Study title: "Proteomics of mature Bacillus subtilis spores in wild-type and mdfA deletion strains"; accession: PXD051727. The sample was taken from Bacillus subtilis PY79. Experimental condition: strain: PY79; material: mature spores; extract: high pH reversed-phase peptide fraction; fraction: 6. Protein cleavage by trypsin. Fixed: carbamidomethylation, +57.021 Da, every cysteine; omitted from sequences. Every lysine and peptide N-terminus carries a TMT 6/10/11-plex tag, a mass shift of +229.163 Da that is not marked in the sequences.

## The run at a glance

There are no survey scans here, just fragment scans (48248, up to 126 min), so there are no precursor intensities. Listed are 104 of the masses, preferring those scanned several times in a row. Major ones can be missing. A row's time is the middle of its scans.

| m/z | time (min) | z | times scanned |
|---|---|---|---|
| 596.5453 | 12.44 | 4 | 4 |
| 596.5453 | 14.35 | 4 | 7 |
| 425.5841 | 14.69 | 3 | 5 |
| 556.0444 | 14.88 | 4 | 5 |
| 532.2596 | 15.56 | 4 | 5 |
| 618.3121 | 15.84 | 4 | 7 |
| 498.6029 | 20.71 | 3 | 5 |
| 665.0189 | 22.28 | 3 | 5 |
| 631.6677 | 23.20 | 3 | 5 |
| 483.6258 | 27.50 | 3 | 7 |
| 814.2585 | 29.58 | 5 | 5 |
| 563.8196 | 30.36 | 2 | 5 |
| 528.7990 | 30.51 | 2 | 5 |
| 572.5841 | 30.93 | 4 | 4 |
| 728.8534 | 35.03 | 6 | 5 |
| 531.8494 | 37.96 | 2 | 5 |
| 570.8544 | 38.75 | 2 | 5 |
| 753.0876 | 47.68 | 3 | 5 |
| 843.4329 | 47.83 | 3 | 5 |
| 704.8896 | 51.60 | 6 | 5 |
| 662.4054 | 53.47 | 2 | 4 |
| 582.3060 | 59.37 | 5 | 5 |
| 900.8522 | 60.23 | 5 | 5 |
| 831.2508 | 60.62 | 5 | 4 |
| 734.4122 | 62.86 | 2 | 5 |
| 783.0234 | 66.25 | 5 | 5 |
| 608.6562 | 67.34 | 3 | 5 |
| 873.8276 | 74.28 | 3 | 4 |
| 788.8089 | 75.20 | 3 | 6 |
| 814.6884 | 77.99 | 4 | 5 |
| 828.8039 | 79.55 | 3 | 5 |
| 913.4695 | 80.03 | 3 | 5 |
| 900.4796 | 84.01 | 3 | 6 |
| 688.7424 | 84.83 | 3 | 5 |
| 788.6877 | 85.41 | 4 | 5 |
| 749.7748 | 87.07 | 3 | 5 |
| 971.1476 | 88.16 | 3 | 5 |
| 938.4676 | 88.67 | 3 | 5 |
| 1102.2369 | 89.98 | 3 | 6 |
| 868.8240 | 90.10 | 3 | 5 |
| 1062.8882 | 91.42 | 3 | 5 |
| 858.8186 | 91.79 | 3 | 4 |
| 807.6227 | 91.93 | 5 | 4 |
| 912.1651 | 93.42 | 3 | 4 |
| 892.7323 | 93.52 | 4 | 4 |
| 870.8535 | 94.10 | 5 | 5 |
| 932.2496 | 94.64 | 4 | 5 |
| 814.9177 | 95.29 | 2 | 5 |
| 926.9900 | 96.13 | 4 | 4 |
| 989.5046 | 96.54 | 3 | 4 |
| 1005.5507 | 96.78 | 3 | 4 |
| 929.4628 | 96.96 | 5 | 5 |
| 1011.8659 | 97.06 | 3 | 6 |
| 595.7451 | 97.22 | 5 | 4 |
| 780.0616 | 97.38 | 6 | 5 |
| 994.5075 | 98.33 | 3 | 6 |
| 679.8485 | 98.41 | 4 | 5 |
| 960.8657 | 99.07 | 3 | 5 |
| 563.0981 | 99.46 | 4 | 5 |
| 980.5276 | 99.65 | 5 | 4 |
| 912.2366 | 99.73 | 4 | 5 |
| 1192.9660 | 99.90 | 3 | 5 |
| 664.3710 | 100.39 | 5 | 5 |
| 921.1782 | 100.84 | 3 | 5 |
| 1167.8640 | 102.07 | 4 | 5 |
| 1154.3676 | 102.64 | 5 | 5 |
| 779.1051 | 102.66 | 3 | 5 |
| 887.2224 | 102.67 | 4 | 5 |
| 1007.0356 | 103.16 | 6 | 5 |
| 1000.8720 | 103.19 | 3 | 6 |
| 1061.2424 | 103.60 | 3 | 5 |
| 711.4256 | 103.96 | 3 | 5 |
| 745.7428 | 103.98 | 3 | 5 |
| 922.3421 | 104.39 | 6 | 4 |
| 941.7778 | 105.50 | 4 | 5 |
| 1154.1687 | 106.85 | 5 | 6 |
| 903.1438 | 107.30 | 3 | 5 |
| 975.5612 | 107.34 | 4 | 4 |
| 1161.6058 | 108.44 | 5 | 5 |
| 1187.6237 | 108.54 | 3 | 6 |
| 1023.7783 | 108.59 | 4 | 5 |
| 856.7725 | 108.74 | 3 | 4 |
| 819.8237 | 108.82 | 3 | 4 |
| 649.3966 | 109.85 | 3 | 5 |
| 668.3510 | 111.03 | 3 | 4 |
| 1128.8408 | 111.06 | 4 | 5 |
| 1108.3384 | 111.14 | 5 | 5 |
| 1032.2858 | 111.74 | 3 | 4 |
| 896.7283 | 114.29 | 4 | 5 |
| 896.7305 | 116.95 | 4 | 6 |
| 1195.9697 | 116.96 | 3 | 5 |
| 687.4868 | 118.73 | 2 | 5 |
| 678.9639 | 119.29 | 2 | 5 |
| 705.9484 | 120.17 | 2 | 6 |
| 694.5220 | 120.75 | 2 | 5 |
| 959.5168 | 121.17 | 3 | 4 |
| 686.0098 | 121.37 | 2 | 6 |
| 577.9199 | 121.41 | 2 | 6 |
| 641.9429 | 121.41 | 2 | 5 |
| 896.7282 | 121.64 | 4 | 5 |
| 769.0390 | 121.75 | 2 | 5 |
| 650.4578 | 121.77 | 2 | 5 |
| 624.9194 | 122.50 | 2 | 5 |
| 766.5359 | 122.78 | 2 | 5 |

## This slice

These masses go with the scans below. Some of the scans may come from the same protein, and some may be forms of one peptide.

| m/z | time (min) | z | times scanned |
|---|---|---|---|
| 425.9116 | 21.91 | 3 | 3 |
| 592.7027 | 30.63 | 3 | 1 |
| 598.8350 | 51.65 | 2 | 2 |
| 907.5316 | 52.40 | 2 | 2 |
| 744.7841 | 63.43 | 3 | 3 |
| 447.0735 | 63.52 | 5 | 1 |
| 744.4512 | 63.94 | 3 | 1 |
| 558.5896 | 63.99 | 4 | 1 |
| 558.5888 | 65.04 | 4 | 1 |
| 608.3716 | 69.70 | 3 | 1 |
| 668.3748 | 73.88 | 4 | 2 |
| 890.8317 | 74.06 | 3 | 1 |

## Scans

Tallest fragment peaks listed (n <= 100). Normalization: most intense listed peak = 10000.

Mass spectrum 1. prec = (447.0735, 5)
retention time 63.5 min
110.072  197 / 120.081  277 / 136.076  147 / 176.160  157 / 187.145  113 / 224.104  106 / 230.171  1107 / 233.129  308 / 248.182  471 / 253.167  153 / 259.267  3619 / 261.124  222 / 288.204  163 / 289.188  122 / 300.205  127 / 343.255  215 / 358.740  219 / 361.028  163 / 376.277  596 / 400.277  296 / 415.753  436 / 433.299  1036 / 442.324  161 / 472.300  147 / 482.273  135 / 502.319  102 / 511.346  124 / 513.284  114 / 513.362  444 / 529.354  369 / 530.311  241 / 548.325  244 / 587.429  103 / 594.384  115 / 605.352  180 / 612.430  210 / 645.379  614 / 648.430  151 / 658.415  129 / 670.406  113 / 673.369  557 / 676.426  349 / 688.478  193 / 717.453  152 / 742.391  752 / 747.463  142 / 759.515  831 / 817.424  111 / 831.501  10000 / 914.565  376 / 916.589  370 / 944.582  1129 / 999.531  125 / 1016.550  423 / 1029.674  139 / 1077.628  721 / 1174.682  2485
Proposed sequence: KEDILPYLRPDGK (confidence 99%)
Protein: S-adenosylmethionine synthase (metK, P54419)
Fragment assignments: imm. Y (136.076), whole tag (230.171), int PY-CO (233.129), int PY (261.124), b2^2+ (358.740), y1 (376.277), y2 (433.299), int LRPD (482.273), y3-H2O (530.311), y3 (548.325), b1 (587.429), y4 (645.379), a2 (688.478), int PYLRPD (742.391), b3 (831.501), y6 (914.565), a4 (916.589), b4 (944.582), y7 (1077.628), y8 (1174.682)

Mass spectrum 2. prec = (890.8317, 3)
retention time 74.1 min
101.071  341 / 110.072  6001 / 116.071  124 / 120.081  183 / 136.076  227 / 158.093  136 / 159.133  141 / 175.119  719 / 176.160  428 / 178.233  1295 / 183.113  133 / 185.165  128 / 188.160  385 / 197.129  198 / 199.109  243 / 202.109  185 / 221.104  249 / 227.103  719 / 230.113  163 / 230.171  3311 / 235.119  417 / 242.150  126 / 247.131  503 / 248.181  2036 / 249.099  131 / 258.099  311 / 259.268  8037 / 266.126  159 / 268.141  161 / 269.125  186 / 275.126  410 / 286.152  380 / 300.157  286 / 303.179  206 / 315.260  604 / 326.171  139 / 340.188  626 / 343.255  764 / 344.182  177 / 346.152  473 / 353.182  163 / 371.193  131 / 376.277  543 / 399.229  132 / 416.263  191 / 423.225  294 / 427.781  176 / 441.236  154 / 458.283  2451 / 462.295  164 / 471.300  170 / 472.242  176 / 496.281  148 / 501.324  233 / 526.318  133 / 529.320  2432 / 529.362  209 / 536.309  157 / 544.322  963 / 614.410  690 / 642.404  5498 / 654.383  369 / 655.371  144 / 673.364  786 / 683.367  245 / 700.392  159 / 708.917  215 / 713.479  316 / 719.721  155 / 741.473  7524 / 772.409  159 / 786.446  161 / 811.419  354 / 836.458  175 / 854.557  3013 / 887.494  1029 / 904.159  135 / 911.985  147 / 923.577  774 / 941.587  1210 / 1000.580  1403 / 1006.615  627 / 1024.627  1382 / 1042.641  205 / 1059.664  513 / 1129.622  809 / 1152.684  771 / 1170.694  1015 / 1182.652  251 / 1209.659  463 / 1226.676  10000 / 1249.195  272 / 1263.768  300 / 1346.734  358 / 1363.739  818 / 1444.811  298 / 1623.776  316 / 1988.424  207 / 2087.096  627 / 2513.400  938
Proposed sequence: IDAIVISTQHHPEITLEQIQR (confidence 99%)
Protein: S-adenosylmethionine synthase (metK, P54419)
Fragment assignments: imm. Q (101.071), imm. H (110.072), y1-NH3 (158.093), y1 (175.119), int PE-CO (199.109), int PE (227.103), int TQ (230.113), whole tag (230.171), int HP (235.119), int QI (242.150), int HH-CO (247.131), int QH (266.126), int HH (275.126), y2-NH3 (286.152), int DAI (300.157), y2 (303.179), a1 (315.260), int EIT-H2O (326.171), int PEI (340.188), b1 (343.255), int EIT (344.182), int LEQ-H2O (353.182), int LEQ (371.193), y3 (416.263), int PEIT (441.236), b2 (458.283), int TLEQ (472.242), a3 (501.324), b3 (529.320), y4 (544.322), a4 (614.410), b4 (642.404), b10^2+ (654.383), y5 (673.364), int PEITLE (683.367), a5 (713.479), b5 (741.473), y6 (786.446), b6 (854.557), y7 (887.494), b7-H2O (923.577), b7 (941.587), y8 (1000.580), b8-H2O (1024.627), b8 (1042.641), y9 (1129.622), b9-H2O (1152.684), b9 (1170.694), y10-NH3 (1209.659), y10 (1226.676), y11 (1363.739), b11 (1444.811)

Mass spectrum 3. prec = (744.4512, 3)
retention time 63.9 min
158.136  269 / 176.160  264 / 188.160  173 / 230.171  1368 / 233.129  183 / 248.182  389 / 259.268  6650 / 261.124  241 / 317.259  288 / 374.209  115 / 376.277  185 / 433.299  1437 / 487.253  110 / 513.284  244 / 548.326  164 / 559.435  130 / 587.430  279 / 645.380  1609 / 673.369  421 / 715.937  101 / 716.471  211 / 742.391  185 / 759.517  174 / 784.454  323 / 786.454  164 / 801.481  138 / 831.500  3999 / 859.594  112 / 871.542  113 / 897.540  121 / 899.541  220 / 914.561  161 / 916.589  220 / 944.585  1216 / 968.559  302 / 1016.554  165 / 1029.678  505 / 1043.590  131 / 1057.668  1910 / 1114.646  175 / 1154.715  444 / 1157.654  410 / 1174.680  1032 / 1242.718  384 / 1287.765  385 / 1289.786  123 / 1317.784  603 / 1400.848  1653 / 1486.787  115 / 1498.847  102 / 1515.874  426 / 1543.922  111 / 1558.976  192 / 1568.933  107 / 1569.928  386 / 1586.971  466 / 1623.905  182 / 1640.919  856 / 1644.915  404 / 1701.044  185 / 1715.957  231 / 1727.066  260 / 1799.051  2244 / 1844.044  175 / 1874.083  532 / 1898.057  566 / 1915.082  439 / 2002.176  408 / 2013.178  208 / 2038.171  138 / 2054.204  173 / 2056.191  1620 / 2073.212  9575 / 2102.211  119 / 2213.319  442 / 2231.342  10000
Same neutral mass as scan 1, at another charge and at about the same time. Recurring here: that scan's b3, b4, y1, y2, y3, y4, y6 and y8.
Proposed sequence: KEDILPYLRPDGK (confidence 99%)
Protein: S-adenosylmethionine synthase (metK, P54419)
Fragment assignments: whole tag (230.171), int LPY (374.209), y1 (376.277), y2 (433.299), y3 (548.326), a1 (559.435), b1 (587.430), y4 (645.380), b8^2+ (715.937), b2 (716.471), int PYLRPD (742.391), y5-NH3 (784.454), y5 (801.481), b3 (831.500), y6-NH3 (897.540), y6 (914.561), a4 (916.589), b4 (944.585), a5 (1029.678), b5 (1057.668), b6 (1154.715), y8-NH3 (1157.654), y8 (1174.680), y9 (1287.765), a7 (1289.786), b7 (1317.784), y10 (1400.848), y11-NH3 (1498.847), y11 (1515.874), a9 (1558.976), b9 (1586.971), y12 (1644.915), b11 (1799.051), precursor (2231.342)

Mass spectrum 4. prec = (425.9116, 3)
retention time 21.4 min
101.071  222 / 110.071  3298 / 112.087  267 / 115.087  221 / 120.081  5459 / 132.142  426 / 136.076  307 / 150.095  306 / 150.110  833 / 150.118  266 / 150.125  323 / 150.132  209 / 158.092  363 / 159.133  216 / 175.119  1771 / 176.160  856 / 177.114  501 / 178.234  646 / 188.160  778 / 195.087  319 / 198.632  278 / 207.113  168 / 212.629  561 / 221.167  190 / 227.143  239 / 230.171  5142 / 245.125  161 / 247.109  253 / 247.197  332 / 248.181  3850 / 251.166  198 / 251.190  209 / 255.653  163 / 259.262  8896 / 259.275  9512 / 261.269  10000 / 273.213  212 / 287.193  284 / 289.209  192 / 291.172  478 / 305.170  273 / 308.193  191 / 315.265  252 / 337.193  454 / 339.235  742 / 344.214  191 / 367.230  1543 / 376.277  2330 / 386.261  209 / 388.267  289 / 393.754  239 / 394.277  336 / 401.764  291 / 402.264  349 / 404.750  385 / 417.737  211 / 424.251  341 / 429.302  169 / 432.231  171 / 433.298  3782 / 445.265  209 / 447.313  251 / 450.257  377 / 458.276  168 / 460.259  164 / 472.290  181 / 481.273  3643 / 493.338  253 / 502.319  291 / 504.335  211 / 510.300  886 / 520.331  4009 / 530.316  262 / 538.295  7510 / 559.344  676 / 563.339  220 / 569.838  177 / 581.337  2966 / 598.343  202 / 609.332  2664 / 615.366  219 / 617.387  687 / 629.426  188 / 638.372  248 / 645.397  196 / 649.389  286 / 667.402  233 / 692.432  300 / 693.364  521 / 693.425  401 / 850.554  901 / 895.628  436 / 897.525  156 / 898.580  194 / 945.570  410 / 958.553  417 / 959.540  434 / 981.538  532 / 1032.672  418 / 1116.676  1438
Proposed sequence: HGGGAFSGK (confidence 99%)
Protein: S-adenosylmethionine synthase (metK, P54419)
Fragment assignments: imm. H (110.071), imm. F (120.081), b2^2+ (212.629), whole tag (230.171), b5^2+ (305.170), a1 (339.235), b1 (367.230), y1 (376.277), y7-H2O^2+ (417.737), b2 (424.251), y2 (433.298), b3 (481.273), y3-H2O (502.319), a4 (510.300), y3 (520.331), b4 (538.295), a5 (581.337), b5 (609.332), y4-H2O (649.389), y4 (667.402)

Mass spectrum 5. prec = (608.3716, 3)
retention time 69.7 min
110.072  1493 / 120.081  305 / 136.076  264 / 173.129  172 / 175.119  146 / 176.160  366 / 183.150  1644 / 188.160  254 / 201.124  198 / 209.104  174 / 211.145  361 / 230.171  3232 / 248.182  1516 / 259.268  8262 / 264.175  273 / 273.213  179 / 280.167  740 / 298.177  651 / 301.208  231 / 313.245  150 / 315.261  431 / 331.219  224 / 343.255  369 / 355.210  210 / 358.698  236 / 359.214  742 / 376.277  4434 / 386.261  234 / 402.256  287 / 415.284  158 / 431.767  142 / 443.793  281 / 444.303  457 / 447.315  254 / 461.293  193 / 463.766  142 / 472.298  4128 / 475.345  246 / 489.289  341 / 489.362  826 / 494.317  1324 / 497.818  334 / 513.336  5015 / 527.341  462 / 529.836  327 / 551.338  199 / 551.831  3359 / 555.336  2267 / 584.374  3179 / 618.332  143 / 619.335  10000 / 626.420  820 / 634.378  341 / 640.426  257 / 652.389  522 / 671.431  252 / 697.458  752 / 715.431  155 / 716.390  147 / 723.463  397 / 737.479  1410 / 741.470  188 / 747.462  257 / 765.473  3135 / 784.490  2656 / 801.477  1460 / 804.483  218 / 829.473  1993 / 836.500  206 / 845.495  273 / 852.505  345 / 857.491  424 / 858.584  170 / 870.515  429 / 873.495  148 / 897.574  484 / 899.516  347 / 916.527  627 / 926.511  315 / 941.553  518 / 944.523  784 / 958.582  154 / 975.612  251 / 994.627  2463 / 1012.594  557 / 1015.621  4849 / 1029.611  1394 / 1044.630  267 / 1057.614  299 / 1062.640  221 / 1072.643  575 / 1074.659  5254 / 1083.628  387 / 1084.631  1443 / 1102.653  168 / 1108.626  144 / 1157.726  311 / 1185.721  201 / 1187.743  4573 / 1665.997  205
Proposed sequence: ELM(+15.99)PLPISLAHK (confidence 90%)
Protein: S-adenosylmethionine synthase (metK, P54419)
Fragment assignments: imm. H (110.072), int IS-CO (173.129), int PL-CO (183.150), int IS (201.124), int AH (209.104), int PL (211.145), whole tag (230.171), int PIS-H2O (280.167), int PIS (298.177), a1 (331.219), b1 (359.214), y1 (376.277), a2 (444.303), b2 (472.298), y7^2+ (497.818), y2 (513.336), b3-CH4SO (555.336), y3 (584.374), b3 (619.335), b4-CH4SO (652.389), y4 (697.458), b4 (716.390), b5-CH4SO (765.473), y5 (784.490), a5 (801.477), b5 (829.473), y6 (897.574), b7-CH4SO (975.612), y7 (994.627), b8-CH4SO (1062.640), b8-H2O (1108.626), y9-NH3 (1187.743)

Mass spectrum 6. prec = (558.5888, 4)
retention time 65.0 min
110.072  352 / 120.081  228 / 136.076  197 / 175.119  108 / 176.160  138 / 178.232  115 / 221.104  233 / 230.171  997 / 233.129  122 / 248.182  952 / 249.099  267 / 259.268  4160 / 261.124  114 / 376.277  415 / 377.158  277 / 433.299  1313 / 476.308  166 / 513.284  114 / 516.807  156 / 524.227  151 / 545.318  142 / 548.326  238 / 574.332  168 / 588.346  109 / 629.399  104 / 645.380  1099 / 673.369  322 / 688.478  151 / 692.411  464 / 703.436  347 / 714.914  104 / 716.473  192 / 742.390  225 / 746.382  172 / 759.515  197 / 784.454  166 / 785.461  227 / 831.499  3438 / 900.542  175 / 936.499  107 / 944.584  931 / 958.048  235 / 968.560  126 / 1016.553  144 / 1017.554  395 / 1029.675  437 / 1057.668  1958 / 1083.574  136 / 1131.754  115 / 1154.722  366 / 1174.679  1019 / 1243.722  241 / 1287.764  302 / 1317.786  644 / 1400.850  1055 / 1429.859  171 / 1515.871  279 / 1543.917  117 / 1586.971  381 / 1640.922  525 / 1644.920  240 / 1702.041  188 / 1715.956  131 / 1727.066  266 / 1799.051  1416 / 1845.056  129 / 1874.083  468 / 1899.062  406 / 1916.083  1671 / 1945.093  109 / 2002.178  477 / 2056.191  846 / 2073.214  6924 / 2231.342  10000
Same neutral mass as scan 1, at another charge, but 2 min later. Shared peaks include that scan's b3, b4, y1, y2, y3, y4 and y8.
Proposed sequence: KEDILPYLRPDGK (confidence 99%)
Protein: S-adenosylmethionine synthase (metK, P54419)
Fragment assignments: imm. Y (136.076), whole tag (230.171), y1 (376.277), y2 (433.299), y3 (548.326), y4 (645.380), a2 (688.478), y10-NH3^2+ (692.411), b2 (716.473), int PYLRPD (742.390), y5-NH3 (784.454), b3 (831.499), b4 (944.584), a5 (1029.675), b5 (1057.668), b6 (1154.722), y8 (1174.679), y9 (1287.764), b7 (1317.786), y10 (1400.850), y11 (1515.871), b9 (1586.971), y12 (1644.920), b11 (1799.051), precursor (2231.342)

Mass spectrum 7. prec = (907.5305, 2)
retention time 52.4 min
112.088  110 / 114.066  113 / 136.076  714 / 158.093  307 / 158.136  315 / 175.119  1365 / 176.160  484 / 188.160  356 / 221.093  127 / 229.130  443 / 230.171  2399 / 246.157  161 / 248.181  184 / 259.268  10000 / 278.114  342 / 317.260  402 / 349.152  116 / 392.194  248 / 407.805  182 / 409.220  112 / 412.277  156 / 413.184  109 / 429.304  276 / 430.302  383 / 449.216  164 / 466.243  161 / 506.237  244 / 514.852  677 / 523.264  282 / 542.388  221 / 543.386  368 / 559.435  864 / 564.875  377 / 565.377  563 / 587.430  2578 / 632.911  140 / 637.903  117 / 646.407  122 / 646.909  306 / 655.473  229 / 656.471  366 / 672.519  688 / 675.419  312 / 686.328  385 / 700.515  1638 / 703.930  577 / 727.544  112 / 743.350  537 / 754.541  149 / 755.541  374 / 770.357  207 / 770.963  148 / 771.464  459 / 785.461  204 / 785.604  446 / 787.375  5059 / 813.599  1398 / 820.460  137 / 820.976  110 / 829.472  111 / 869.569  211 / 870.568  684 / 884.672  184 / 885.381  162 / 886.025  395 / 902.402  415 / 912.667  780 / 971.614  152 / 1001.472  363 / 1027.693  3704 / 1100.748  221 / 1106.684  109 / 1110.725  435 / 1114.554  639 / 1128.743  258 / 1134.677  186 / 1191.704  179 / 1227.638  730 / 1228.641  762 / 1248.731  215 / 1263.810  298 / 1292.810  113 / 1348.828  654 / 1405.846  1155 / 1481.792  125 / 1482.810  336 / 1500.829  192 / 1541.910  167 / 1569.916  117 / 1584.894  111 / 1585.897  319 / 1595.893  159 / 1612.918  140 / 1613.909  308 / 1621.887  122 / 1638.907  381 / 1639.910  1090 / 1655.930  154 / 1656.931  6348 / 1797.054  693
Proposed sequence: KIIVDTYGGYAR (confidence 99%)
Protein: S-adenosylmethionine synthase (metK, P54419)
Fragment assignments: imm. R-NH3 (112.088), imm. Y (136.076), y1-NH3 (158.093), y1 (175.119), int YG (221.093), y2-NH3 (229.130), whole tag (230.171), y2 (246.157), int YGG (278.114), int GGYA (349.152), y3-NH3 (392.194), y3 (409.220), y4-NH3 (449.216), y4 (466.243), y5-NH3 (506.237), y5 (523.264), a1 (559.435), b6^2+ (564.875), b1 (587.430), b7^2+ (646.407), a2 (672.519), y6 (686.328), b2 (700.515), a3 (785.604), y7 (787.375), b3 (813.599), a4 (884.672), y8-NH3 (885.381), y8 (902.402), b4 (912.667), y9 (1001.472), b5 (1027.693), a6 (1100.748), b6-H2O (1110.725), y10 (1114.554), b6 (1128.743), y11 (1227.638), y11 iso1 (1228.641), b8 (1348.828), b9 (1405.846)

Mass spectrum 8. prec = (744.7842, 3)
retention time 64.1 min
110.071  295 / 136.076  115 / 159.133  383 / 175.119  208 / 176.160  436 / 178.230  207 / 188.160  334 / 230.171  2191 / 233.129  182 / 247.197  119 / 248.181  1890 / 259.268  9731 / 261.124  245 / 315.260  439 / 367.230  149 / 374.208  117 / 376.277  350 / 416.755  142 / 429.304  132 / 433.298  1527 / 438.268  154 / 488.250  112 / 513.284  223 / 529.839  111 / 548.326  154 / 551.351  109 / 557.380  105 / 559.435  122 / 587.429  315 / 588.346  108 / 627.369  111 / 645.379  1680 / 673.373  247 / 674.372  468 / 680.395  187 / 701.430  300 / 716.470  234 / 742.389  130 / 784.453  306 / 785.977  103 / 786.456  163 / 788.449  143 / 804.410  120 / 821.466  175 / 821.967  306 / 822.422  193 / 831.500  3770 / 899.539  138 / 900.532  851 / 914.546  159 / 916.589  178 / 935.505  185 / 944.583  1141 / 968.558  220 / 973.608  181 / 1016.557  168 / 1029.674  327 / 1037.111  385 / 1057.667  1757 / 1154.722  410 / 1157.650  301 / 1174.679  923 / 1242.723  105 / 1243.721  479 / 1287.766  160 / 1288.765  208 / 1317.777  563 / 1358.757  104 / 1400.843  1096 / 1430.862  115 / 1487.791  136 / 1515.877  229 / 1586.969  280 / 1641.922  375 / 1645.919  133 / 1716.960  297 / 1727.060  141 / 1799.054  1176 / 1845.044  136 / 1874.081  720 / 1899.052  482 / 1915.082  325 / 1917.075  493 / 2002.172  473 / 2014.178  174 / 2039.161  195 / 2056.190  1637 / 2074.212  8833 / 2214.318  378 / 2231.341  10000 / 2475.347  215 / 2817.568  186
Proposed sequence: KEDILPYLRPDGK picked at isotope +1 (confidence 99%)
Protein: S-adenosylmethionine synthase (metK, P54419)
Fragment assignments: imm. Y (136.076), whole tag (230.171), int LPY (374.208), y1 (376.277), y2 (433.298), y3 (548.326), a1 (559.435), b1 (587.429), y4-H2O (627.369), y4 (645.379), b2 (716.470), int PYLRPD (742.389), y5-NH3 (784.453), b3 (831.500), a4 (916.589), b4 (944.583), a5 (1029.674), b5 (1057.667), b6 (1154.722), y8-NH3 (1157.650), y8 (1174.679), y9 (1287.766), y9 iso1 (1288.765), b7 (1317.777), y10 (1400.843), b8 (1430.862), y11 (1515.877), b9 (1586.969), b11 (1799.054), precursor (2231.341)

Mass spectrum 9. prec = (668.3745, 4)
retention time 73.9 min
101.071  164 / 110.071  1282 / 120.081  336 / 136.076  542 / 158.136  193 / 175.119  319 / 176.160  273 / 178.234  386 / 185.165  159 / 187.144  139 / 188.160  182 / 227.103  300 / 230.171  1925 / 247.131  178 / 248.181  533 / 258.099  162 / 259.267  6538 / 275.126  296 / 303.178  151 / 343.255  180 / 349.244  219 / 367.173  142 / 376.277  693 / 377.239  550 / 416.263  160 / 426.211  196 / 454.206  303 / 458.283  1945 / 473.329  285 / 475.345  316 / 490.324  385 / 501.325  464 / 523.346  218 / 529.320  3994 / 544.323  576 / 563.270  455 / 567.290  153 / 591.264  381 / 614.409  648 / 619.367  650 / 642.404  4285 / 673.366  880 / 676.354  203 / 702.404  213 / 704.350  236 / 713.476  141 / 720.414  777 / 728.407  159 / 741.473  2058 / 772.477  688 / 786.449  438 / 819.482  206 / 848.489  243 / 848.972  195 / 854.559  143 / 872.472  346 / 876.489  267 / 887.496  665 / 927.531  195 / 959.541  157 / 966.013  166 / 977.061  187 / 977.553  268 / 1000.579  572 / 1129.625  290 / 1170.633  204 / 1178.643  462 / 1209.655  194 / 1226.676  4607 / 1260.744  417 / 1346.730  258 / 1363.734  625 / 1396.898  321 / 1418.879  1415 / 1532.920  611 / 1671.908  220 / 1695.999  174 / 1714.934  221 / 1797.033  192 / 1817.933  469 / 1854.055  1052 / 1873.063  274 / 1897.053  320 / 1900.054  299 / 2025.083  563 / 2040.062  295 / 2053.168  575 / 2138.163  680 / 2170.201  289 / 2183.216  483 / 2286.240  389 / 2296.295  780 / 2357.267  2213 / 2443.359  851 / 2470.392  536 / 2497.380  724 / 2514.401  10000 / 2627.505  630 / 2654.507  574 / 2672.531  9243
The same neutral mass as scan 2, at another charge and at about the same time. The peaks in common include scan 2's y4, y5, y6, y7, y8, y9, y10 and y11.
Proposed sequence: IDAIVISTQHHPEITLEQIQR (confidence 99%)
Protein: S-adenosylmethionine synthase (metK, P54419)
Fragment assignments: imm. Q (101.071), imm. H (110.071), y1 (175.119), whole tag (230.171), y2 (303.178), b1 (343.255), int TQH (367.173), y3 (416.263), int STQH (454.206), b2 (458.283), a3 (501.325), b3 (529.320), y4 (544.323), a4 (614.409), b4 (642.404), y5 (673.366), a5 (713.476), b5 (741.473), y6 (786.449), b6 (854.559), y7 (887.496), y8 (1000.579), y9 (1129.625), y10-NH3 (1209.655), y10 (1226.676), y11 (1363.734)

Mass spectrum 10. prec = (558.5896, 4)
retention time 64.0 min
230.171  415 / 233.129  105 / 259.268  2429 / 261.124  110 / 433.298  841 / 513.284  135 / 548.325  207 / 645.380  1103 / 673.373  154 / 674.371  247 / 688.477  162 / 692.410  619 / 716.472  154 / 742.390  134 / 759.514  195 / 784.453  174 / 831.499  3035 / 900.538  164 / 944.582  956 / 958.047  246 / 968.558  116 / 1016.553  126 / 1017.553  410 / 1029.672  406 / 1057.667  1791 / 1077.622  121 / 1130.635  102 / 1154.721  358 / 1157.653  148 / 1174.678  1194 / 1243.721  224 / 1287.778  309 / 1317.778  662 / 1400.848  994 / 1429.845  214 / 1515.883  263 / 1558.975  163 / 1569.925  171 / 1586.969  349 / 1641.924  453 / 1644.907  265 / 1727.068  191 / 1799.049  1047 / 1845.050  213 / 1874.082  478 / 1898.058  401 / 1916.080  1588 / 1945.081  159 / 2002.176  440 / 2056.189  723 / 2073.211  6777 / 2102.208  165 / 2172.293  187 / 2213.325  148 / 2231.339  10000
The same neutral mass as scan 1, in a different charge state and at about the same time. Shared peaks include scan 1's b3, b4, y2, y3, y4, y7 and y8.
Proposed sequence: KEDILPYLRPDGK (confidence 99%)
Protein: S-adenosylmethionine synthase (metK, P54419)
Fragment assignments: whole tag (230.171), y2 (433.298), y3 (548.325), y4 (645.380), a2 (688.477), y10-NH3^2+ (692.410), b2 (716.472), int PYLRPD (742.390), y5-NH3 (784.453), b3 (831.499), b4 (944.582), a5 (1029.672), b5 (1057.667), y7 (1077.622), b6 (1154.721), y8-NH3 (1157.653), y8 (1174.678), b7 (1317.778), y10 (1400.848), y11 (1515.883), a9 (1558.975), b9 (1586.969), y12 (1644.907), b11 (1799.049), precursor (2231.339)

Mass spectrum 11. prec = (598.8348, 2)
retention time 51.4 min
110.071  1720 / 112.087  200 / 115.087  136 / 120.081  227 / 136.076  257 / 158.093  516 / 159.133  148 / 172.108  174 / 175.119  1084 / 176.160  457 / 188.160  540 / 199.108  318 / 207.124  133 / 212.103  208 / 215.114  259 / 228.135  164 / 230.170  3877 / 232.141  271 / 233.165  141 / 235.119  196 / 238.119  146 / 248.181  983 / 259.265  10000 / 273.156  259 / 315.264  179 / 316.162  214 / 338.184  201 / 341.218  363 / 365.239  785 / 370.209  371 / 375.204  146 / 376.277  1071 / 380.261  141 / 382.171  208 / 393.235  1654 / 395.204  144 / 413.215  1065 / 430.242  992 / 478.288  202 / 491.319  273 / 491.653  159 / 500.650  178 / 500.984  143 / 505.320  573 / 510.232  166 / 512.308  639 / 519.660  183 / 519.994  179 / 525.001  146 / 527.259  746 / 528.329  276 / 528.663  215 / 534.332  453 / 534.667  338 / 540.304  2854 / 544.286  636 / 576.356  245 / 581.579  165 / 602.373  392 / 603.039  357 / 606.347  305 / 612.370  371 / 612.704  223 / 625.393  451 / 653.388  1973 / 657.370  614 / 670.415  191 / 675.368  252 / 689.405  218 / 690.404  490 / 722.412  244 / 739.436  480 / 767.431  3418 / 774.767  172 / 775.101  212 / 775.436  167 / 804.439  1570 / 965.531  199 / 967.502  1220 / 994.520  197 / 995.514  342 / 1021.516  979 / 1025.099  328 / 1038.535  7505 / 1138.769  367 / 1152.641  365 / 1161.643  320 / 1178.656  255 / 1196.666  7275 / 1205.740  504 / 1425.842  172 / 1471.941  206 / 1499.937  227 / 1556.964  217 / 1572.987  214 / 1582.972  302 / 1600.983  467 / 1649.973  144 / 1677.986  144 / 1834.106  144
Proposed sequence: YFINPTGR (confidence 99%)
Protein: S-adenosylmethionine synthase (metK, P54419)
Fragment assignments: imm. R-NH3 (112.087), imm. F (120.081), imm. Y (136.076), y1-NH3 (158.093), y1 (175.119), y2-NH3 (215.114), whole tag (230.170), y2 (232.141), y3-NH3 (316.162), a1 (365.239), int FIN (375.204), b1 (393.235), y4-NH3 (413.215), y4 (430.242), a2 (512.308), y5-NH3 (527.259), b2 (540.304), y5 (544.286), a3 (625.393), b3 (653.388), y6 (657.370), a4 (739.436), b4 (767.431), y7 (804.439), b6 (965.531), precursor (1196.666)

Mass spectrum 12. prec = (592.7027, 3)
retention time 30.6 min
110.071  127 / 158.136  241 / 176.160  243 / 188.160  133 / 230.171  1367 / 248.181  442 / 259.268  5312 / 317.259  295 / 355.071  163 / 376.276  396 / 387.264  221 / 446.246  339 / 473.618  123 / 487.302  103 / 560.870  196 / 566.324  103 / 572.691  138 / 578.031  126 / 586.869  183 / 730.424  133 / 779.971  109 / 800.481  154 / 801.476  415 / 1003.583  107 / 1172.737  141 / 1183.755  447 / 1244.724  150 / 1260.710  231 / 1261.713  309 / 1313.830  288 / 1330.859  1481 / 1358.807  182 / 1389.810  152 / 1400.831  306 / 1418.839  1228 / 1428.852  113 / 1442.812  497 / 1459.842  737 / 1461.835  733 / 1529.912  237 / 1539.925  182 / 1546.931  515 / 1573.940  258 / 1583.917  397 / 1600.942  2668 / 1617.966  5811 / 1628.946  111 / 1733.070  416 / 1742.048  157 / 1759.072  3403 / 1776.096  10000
Proposed sequence: TDKAEQLRK (confidence 90%)
Protein: S-adenosylmethionine synthase (metK, P54419)
Fragment assignments: whole tag (230.171), y1 (376.276), y4^2+ (387.264), b2 (446.246), y6^2+ (487.302), b6^2+ (566.324), b5 (1003.583), b7 (1244.724), y7-NH3 (1313.830), y7 (1330.859), b8 (1400.831), y8-NH3 (1428.852), precursor (1776.096)

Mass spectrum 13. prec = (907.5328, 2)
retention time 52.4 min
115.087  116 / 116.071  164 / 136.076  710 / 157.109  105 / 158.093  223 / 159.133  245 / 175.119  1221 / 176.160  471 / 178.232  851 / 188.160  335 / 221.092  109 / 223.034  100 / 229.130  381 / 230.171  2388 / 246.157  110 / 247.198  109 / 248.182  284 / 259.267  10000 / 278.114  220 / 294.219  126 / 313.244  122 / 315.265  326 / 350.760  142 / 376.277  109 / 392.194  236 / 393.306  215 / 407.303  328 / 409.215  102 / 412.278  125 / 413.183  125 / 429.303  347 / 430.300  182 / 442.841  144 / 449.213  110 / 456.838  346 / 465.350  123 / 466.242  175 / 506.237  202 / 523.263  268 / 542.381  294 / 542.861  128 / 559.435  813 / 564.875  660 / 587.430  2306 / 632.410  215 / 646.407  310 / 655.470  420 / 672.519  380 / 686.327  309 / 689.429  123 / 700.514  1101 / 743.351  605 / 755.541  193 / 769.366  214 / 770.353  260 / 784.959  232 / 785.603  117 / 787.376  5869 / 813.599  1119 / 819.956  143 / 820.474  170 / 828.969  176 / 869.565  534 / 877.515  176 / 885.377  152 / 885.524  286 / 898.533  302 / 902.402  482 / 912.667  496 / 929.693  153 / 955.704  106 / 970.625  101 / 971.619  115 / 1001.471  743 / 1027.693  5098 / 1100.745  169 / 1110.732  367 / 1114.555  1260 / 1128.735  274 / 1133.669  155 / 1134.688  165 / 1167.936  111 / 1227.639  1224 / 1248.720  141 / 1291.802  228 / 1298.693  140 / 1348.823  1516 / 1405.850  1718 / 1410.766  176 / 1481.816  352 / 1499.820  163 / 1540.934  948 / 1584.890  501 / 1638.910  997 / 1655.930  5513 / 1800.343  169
The same precursor as scan 7 and at about the same time. Recurring here: scan 7's y4, y5, y6, y7, y8, y9, y10 and y11.
Proposed sequence: KIIVDTYGGYAR (confidence 99%)
Protein: S-adenosylmethionine synthase (metK, P54419)
Fragment assignments: imm. Y (136.076), y1-H2O (157.109), y1-NH3 (158.093), y1 (175.119), int YG (221.092), y2-NH3 (229.130), whole tag (230.171), y2 (246.157), int YGG (278.114), y3-NH3 (392.194), y4-NH3 (449.213), y4 (466.242), y5-NH3 (506.237), y5 (523.263), a1 (559.435), b6^2+ (564.875), b1 (587.430), b7^2+ (646.407), a2 (672.519), y6 (686.327), b2 (700.514), y7-H2O (769.366), y7-NH3 (770.353), b10^2+ (784.959), a3 (785.603), y7 (787.376), b3 (813.599), b11^2+ (820.474), y8-NH3 (885.377), precursor-H2O^2+ (898.533), y8 (902.402), b4 (912.667), y9 (1001.471), b5 (1027.693), a6 (1100.745), b6-H2O (1110.732), y10 (1114.555), b6 (1128.735), y11 (1227.639), b7 (1291.802), b8 (1348.823), b9 (1405.850)

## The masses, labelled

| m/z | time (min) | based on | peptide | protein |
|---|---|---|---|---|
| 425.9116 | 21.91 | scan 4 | HGGGAFSGK | metK |
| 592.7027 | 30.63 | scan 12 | TDKAEQLRK | metK |
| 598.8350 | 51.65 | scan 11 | YFINPTGR | metK |
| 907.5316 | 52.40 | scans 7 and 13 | KIIVDTYGGYAR | metK |
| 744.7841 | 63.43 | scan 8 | KEDILPYLRPDGK picked at isotope +1 | metK |
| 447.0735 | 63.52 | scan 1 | KEDILPYLRPDGK | metK |
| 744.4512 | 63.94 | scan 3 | KEDILPYLRPDGK | metK |
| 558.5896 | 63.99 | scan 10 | KEDILPYLRPDGK | metK |
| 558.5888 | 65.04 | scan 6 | KEDILPYLRPDGK | metK |
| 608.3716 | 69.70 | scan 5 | ELM(+15.99)PLPISLAHK | metK |
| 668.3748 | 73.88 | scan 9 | IDAIVISTQHHPEITLEQIQR | metK |
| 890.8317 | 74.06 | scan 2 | IDAIVISTQHHPEITLEQIQR | metK |

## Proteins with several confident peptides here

- Scans 1, 2, 3, 4, 5, 6, 7, 8, 9, 10, 11, 12 and 13: 7 peptides of S-adenosylmethionine synthase (metK, P54419). These scans cover residues 146-157, 167-179, 195-215, 237-244, 260-280 and 387-395 of its 400 residues.